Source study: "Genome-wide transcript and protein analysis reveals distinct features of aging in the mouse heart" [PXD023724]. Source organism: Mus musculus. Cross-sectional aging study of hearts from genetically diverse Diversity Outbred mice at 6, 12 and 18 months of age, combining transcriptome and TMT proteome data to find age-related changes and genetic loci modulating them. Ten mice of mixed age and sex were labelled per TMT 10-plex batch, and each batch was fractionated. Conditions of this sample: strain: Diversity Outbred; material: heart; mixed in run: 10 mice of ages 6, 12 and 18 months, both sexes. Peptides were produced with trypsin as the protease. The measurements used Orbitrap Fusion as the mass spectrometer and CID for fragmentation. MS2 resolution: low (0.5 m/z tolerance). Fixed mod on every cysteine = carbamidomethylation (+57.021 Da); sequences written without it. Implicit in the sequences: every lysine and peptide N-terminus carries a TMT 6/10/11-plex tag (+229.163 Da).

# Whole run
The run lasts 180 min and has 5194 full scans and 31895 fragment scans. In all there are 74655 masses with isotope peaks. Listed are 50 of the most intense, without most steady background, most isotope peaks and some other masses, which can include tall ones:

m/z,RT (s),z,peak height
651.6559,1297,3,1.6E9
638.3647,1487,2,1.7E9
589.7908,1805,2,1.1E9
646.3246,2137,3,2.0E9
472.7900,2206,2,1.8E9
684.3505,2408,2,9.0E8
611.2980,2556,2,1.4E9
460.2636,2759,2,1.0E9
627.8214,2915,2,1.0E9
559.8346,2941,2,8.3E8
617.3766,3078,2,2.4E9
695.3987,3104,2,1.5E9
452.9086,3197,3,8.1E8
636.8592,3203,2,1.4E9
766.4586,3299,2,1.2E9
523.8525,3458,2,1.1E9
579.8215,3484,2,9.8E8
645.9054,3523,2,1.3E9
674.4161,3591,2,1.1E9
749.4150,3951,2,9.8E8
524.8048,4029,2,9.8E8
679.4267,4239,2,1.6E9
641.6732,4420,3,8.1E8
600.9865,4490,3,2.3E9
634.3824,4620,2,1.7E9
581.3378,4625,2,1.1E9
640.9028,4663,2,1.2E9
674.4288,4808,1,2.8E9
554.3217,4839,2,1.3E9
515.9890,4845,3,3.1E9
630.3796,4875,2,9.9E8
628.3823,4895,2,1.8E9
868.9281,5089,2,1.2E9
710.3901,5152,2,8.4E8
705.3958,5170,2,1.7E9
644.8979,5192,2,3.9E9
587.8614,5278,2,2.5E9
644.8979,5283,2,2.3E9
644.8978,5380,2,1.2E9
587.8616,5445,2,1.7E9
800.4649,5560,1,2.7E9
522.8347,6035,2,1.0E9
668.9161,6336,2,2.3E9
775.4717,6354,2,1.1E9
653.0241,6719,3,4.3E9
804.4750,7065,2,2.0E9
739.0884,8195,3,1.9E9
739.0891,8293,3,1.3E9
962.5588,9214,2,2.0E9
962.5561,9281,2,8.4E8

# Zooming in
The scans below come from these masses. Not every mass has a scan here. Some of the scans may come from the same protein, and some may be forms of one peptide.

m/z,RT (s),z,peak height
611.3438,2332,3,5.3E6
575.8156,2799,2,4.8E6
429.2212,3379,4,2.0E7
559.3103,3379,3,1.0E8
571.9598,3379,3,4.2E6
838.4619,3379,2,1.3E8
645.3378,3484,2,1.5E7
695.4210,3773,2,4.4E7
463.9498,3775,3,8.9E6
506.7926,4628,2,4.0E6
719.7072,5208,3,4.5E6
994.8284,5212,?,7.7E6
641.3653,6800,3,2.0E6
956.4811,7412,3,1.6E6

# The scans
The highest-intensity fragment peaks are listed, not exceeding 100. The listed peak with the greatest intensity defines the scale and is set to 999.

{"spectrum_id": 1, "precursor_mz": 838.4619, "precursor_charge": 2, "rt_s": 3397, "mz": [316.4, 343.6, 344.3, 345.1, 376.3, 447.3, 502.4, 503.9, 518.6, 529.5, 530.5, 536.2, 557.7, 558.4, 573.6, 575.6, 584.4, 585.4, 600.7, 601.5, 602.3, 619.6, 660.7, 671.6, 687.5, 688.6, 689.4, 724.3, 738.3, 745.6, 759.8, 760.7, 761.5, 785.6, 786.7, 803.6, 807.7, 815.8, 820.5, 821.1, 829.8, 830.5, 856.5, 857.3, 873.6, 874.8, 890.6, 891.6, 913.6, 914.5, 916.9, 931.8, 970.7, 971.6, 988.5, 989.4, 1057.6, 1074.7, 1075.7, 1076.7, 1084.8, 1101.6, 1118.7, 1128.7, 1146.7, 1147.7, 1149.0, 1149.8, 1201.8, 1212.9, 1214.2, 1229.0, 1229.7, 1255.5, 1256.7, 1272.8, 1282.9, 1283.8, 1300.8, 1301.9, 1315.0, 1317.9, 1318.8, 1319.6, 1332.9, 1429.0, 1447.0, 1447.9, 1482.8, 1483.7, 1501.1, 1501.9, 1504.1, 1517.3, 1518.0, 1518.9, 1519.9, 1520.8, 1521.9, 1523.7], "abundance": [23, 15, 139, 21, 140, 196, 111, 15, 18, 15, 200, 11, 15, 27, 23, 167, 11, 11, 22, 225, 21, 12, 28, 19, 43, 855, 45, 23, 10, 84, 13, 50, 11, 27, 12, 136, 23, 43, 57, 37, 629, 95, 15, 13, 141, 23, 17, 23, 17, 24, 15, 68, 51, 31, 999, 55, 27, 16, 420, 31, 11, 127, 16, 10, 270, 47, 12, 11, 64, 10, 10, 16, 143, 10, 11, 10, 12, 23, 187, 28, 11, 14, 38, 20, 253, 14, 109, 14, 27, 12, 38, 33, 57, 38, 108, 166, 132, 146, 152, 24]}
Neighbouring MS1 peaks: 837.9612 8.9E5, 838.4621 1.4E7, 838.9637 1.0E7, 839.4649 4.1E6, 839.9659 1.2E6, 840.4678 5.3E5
Annotation: {"376.3": "y1 +K", "447.3": "y2 +A", "575.6": "y3 +Q", "803.6": "y5 +DL", "931.8": "y6 +Q", "1075.7": "y8 +SG", "1146.7": "y9 +A", "1332.9": "y10 +W", "344.3": "b1 +N", "530.5": "b2 +W", "601.5": "b3 +A", "745.6": "b5 +SG", "873.6": "b6 +Q", "1101.6": "b8 +DL", "1229.7": "b9 +Q", "1300.8": "b10 +A", "558.4": "y3-17", "785.6": "y5-18", "914.5": "y6-17", "1057.6": "y8-18", "1283.8": "b10-17", "316.4": "a1", "502.4": "a2", "573.6": "a3", "660.7": "a4", "1201.8": "a9", "688.6": "y4 or b4", "988.5": "y7 or b7", "829.8": "precursor-18^2", "786.7": "y5-18 13C", "1076.7": "y8 13C", "1147.7": "y9 13C", "1301.9": "b10 13C"}
Ranking: {"NWASGQDLQAK": "almost certain, 99%"}

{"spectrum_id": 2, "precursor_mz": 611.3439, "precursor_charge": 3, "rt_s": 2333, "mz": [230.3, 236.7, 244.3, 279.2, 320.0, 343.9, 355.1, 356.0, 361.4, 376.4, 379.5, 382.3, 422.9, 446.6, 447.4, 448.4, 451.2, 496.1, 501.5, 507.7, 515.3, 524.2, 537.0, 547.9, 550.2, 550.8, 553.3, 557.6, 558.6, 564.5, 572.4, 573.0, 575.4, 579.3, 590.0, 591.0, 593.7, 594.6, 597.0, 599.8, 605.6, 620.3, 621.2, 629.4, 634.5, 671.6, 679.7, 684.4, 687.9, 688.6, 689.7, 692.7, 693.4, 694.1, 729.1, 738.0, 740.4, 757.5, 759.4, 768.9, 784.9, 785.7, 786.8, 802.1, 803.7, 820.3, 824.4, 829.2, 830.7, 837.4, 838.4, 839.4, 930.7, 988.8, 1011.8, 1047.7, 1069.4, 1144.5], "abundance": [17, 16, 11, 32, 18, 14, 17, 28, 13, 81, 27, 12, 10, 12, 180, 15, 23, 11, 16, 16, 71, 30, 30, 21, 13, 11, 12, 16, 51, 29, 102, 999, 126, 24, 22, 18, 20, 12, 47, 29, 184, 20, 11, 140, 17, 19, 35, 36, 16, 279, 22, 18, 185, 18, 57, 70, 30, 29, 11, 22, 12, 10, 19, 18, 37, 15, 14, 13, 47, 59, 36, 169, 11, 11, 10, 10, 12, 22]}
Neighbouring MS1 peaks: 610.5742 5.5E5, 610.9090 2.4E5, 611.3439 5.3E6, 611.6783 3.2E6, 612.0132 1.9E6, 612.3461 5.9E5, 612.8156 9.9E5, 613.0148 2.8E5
Relative to scan 1, this peptide measures about 156.10 Da heavier. The peaks in common include that scan's y1, y2, y3 and y5. Shifted by that mass: scan 1's b3 to 757.5 (b4 here).
Annotation: {"376.4": "y1 +K", "447.4": "y2 +A", "575.4": "y3 +Q", "688.6": "y4 +L", "803.7": "y5 +D", "757.5": "b4", "379.5": "b4^2", "515.3": "b7^2 +SGQ", "573.0": "b8^2 +D", "629.4": "b9^2 +L", "693.4": "b10^2 +Q", "729.1": "b11^2 +A", "740.4": "b4-17", "605.6": "precursor-18^3", "448.4": "y2 13C", "689.7": "y4 13C"}
Ranking: {"RNWASGQDLQAK": "almost certain, 99%"}

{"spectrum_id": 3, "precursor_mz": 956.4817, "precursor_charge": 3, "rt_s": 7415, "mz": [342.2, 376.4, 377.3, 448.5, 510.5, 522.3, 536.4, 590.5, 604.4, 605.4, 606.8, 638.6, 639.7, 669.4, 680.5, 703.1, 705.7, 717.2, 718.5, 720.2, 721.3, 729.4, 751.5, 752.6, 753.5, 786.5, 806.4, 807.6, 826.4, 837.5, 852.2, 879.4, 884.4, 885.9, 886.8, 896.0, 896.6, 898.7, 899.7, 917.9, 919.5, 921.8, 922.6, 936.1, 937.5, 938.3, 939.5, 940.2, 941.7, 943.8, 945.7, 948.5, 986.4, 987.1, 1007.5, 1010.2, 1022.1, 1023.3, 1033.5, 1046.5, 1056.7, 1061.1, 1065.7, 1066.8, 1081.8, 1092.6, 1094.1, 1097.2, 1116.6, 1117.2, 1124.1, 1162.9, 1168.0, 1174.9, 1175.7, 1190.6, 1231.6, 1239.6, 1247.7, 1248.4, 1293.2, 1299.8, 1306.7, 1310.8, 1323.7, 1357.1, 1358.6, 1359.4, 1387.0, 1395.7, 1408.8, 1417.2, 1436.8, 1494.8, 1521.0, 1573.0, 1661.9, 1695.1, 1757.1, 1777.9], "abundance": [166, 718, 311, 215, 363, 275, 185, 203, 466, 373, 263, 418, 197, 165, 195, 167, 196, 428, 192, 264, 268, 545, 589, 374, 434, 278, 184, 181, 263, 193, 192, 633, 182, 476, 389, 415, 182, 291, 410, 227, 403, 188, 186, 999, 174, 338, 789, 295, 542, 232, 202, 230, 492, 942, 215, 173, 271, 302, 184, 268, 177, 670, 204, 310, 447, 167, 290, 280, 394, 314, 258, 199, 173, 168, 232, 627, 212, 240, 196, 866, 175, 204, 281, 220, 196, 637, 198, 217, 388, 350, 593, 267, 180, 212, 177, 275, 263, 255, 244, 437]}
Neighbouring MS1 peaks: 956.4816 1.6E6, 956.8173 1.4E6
Annotation: -
Ranking: unknown

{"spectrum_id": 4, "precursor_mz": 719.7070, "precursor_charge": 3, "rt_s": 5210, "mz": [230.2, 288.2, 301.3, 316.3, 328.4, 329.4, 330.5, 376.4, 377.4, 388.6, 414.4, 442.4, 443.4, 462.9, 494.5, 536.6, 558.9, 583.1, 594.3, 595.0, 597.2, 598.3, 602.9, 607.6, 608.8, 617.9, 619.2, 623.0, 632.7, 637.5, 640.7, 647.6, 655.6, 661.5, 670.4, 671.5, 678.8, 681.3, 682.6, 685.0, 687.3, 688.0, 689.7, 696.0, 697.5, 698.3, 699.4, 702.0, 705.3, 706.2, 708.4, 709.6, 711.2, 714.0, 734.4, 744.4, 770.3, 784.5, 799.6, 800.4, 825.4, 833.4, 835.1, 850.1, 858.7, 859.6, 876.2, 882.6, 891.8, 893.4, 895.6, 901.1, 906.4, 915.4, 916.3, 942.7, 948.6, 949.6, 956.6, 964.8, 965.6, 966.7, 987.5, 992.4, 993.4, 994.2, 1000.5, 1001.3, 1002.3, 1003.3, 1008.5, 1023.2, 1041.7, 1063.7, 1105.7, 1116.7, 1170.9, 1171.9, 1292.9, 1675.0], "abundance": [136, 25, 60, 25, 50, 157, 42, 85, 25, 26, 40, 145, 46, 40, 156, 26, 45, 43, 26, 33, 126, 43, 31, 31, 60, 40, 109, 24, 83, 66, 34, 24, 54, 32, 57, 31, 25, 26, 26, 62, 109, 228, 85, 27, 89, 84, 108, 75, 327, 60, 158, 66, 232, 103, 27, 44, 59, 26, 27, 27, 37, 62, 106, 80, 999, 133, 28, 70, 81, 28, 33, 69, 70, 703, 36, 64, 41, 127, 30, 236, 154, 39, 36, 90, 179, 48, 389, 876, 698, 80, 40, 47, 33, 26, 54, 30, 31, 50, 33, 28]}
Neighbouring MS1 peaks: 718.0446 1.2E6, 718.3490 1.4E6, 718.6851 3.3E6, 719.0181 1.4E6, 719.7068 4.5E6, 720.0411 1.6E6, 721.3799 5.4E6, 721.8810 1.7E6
Annotation: -
Ranking: unknown

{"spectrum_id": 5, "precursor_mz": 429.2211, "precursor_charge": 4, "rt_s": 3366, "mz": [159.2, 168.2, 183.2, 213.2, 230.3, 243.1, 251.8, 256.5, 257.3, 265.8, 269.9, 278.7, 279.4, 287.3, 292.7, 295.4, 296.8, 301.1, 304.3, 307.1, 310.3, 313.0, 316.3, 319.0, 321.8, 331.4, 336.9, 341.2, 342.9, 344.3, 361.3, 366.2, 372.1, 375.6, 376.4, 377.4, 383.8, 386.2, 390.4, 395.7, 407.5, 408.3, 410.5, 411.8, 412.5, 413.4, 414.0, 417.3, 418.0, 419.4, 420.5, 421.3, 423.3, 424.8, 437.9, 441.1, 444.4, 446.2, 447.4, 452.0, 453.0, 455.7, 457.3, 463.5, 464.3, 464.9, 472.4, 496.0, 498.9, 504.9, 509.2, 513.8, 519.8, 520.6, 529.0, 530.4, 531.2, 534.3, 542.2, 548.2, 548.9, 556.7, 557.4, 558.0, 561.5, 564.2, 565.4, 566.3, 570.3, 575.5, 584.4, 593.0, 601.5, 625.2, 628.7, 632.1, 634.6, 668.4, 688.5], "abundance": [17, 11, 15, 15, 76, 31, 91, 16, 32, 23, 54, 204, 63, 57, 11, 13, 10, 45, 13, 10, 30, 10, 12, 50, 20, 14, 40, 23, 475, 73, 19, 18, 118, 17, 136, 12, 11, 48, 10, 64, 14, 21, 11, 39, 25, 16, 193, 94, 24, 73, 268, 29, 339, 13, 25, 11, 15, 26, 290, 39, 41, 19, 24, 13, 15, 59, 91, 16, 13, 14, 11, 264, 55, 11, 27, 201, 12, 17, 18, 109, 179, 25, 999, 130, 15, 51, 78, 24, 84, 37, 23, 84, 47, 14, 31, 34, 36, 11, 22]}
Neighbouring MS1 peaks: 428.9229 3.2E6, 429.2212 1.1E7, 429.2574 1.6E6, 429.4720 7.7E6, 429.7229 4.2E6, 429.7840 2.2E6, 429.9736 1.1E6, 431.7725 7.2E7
Against scan 1, the neutral mass is about 37.95 Da heavier. Recurring here: scan 1's b1, b2, b3, y1, y2 and y3.
Annotation: {"376.4": "y1 +K", "447.4": "y2 +A", "575.5": "y3 +Q", "557.4": "y8^2", "593.0": "y9^2 +A", "344.3": "b1 +N", "530.4": "b2 +W", "601.5": "b3 +A", "570.3": "b8^2", "513.8": "y7^2 or b7^2", "377.4": "y1 13C", "531.2": "b2 13C"}
Ranking: {"NWASGQDLQAK with a calcium ion in place of two protons (+37.947 Da); the site is not settled": "highly likely, 90%"}

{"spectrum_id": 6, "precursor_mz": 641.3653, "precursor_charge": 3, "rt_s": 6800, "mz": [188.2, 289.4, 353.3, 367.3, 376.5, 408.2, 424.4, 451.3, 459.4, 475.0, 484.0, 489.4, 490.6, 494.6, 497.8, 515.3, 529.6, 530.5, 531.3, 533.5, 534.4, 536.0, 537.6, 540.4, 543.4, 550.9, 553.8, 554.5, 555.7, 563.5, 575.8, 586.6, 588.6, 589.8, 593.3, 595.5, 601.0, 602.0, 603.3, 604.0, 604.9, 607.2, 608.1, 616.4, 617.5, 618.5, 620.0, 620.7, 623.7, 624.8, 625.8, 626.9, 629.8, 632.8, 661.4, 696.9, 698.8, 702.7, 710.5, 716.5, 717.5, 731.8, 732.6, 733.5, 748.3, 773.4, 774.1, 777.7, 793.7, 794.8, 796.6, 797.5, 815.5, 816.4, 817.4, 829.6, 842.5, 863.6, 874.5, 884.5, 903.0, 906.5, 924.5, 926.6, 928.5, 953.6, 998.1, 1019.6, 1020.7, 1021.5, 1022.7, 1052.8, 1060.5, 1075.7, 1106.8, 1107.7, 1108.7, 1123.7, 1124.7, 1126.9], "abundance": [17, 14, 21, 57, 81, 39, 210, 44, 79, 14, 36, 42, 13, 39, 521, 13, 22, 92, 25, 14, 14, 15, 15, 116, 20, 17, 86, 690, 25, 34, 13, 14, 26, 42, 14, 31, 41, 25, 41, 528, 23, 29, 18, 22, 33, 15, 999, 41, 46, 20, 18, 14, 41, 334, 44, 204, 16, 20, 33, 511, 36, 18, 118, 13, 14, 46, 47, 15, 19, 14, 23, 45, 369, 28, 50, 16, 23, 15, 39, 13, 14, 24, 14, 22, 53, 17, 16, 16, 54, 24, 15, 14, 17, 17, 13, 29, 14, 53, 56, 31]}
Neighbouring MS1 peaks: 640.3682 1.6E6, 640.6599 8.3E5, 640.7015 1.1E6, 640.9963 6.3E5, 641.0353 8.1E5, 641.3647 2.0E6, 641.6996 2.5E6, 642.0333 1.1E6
Annotation: {"459.4": "y4", "530.5": "y5 +A", "716.5": "y7 +N[Deamidated]A", "815.5": "y8 +V", "408.2": "y8^2", "928.5": "y9 +L", "367.3": "b1 +H", "424.4": "b6^2", "497.8": "b7^2 +F", "1107.7": "b8 +L", "554.5": "b8^2", "604.0": "b9^2 +V", "661.4": "b10^2 +N[Deamidated]", "696.9": "b11^2 +A", "732.6": "b12^2 +A", "531.3": "y5 13C", "717.5": "y7 13C", "816.4": "y8 13C", "1108.7": "b8 13C"}
Ranking: {"HLGPVNFLVN[Deamidated]AAGINR": "almost certain, 99%"}

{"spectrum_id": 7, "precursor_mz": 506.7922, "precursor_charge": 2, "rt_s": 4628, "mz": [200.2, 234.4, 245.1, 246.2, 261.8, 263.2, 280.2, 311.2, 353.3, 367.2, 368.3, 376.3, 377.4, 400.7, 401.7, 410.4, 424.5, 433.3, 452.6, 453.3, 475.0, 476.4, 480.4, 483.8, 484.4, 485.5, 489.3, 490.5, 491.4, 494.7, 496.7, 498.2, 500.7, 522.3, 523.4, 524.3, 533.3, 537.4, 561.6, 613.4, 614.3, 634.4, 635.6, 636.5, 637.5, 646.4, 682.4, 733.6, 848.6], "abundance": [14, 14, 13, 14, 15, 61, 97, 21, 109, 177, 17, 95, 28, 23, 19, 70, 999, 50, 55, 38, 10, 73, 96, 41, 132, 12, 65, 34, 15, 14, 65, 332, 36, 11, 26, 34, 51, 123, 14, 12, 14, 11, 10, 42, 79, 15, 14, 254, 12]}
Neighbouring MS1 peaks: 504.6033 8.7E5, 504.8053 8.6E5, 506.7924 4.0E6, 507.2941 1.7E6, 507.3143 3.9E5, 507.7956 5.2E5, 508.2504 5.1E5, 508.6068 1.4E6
Annotation: {"280.2": "y2 +NF", "476.4": "y4 +PV", "533.3": "y5 +G", "367.2": "b1 +H", "480.4": "b2 +L", "537.4": "b3 +G", "733.6": "b5 +PV", "424.5": "b6^2 +N", "263.2": "y2-17", "498.2": "precursor-18^2", "368.3": "b1 13C"}
Ranking: {"HLGPVNF": "almost certain, 99%"}

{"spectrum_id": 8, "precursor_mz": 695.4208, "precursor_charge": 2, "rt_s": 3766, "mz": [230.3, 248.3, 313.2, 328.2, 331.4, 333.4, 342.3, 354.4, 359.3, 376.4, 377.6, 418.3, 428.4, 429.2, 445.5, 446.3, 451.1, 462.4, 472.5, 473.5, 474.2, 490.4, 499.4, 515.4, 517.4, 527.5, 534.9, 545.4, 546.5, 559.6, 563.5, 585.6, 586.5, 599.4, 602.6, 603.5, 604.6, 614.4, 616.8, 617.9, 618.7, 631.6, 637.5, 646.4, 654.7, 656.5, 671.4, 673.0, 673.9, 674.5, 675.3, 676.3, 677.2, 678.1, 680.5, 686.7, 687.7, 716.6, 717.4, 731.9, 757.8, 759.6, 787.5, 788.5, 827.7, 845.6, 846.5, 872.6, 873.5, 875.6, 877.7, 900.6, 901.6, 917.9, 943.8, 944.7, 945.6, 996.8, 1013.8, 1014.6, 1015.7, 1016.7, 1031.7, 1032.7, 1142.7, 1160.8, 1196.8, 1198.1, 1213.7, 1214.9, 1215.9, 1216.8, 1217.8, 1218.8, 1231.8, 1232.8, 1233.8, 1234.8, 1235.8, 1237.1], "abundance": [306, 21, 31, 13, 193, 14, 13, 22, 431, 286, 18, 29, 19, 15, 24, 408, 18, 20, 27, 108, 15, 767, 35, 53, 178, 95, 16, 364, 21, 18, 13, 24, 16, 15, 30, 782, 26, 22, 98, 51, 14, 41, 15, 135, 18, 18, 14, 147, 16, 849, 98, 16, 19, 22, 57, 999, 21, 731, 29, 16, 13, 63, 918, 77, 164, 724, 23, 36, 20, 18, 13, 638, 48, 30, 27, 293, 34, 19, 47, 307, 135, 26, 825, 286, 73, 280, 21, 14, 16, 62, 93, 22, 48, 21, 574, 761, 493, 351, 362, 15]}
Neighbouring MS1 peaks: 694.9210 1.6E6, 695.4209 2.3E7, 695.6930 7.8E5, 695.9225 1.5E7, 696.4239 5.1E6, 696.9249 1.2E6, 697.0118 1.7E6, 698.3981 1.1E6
Annotation: {"376.4": "y1 +K", "490.4": "y2 +N", "603.5": "y3 +I", "716.6": "y4 +I", "845.6": "y5 +E", "944.7": "y6 +V", "1031.7": "y7 +S", "359.3": "b1 +E", "446.3": "b2 +S", "545.4": "b3 +V", "674.5": "b4 +E", "787.5": "b5 +I", "900.6": "b6 +I", "1014.6": "b7 +N", "827.7": "y5-18", "1013.8": "y7-18", "527.5": "b3-18", "331.4": "a1", "418.3": "a2", "517.4": "a3", "646.4": "a4", "872.6": "a6", "686.7": "precursor-18^2", "546.5": "b3 13C", "604.6": "y3 13C", "675.3": "b4 13C", "788.5": "b5 13C", "846.5": "y5 13C", "901.6": "b6 13C", "945.6": "y6 13C", "1015.7": "b7 13C", "1032.7": "y7 13C"}
Ranking: {"ESVEIINK": "almost certain, 99%"}

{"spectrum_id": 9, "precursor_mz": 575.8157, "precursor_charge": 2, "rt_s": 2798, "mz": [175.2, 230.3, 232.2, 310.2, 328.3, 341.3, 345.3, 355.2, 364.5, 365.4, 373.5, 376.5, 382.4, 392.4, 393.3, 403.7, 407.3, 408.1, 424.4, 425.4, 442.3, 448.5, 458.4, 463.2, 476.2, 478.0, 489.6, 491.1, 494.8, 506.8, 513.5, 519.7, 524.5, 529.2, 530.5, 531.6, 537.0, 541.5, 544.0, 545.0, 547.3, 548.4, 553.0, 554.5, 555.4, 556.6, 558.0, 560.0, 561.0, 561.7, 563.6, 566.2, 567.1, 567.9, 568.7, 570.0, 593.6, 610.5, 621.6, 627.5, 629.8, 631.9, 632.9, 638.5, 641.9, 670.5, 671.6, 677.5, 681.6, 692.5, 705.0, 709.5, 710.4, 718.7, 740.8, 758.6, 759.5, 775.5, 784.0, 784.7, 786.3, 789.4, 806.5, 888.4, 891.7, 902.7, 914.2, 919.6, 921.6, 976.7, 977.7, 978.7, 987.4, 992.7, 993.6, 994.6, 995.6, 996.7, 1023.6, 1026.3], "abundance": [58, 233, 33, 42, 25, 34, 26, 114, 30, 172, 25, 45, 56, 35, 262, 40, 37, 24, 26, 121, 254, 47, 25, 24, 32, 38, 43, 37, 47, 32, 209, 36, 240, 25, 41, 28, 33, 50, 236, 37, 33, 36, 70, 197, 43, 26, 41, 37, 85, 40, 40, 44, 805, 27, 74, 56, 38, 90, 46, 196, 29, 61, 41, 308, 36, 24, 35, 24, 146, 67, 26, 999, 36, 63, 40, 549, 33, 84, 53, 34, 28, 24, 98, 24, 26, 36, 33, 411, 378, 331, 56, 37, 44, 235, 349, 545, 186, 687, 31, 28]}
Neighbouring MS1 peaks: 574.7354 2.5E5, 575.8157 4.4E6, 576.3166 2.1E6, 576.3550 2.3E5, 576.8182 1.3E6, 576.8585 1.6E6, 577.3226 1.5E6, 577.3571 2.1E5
Annotation: {"175.2": "y1 +R", "232.2": "y2 +G", "442.3": "y4 +PL", "513.5": "y5 +A", "627.5": "y6 +N", "758.6": "y7 +M", "393.3": "b1 +Y", "524.5": "b2 +M", "638.5": "b3 +N", "709.5": "b4 +A", "806.5": "b5 +P", "919.6": "b6 +L", "976.7": "b7 +G", "425.4": "y4-17", "692.5": "b4-17", "902.7": "b6-17", "365.4": "a1", "610.5": "a3", "567.1": "precursor-18^2", "710.4": "b4 13C", "759.5": "y7 13C", "977.7": "b7 13C"}
Ranking: {"YMNAPLGR": "almost certain, 99%"}

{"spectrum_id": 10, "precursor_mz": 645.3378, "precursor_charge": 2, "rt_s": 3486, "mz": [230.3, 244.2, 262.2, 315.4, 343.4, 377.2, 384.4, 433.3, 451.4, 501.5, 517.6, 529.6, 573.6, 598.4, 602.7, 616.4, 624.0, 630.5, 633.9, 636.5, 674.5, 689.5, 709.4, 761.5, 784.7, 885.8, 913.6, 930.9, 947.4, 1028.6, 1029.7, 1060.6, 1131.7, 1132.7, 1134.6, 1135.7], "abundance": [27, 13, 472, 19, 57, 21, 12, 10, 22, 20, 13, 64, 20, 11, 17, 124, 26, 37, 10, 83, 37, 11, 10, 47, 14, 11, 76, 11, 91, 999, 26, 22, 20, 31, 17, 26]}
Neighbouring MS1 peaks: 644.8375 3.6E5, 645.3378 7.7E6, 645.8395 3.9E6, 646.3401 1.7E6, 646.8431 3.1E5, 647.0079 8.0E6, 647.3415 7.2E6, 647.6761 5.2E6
Annotation: {"262.2": "y2 +SR", "377.2": "y3 +D", "674.5": "y6 +PAE", "761.5": "y7 +S", "947.4": "y8 +W", "343.4": "b1 +L", "529.6": "b2 +W", "616.4": "b3 +S", "913.6": "b6 +PAE", "1028.6": "b7 +D", "501.5": "a2", "636.5": "precursor-18^2", "1029.7": "b7 13C"}
Ranking: {"LWSPAEDSR": "almost certain, 99%"}

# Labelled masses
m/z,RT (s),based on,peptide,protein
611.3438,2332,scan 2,RNWASGQDLQAK,Ndufa7
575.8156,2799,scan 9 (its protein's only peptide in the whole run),YMNAPLGR,Ucp3 (rests on one peptide)
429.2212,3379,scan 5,"NWASGQDLQAK, carrying a calcium ion in place of two protons (+37.947 Da) at an undetermined site",Ndufa7
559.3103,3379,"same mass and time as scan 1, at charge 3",NWASGQDLQAK,Ndufa7
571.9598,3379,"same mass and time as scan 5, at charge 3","NWASGQDLQAK plus a calcium ion in place of two protons (+37.947 Da), site not determined",Ndufa7
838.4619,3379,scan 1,NWASGQDLQAK,Ndufa7
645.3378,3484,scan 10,LWSPAEDSR,Adamtsl5
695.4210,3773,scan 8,ESVEIINK,Oat
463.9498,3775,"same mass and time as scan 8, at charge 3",ESVEIINK,Oat
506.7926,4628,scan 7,HLGPVNF,Cbr4
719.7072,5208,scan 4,no label,-
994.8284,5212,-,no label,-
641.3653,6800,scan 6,HLGPVNFLVN[Deamidated]AAGINR,Cbr4
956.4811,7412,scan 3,no label,-

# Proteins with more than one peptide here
- Scans 1, 2 and 5: 2 peptides of NADH dehydrogenase [ubiquinone] 1 alpha subcomplex subunit 7 (Ndufa7, Q9Z1P6). These scans cover residues 12-23 of its 113 residues.
- Scans 6 and 7: 2 peptides of 3-oxoacyl-[acyl-carrier-protein] reductase (Cbr4, Q91VT4). These scans cover residues 73-88 of its 236 residues.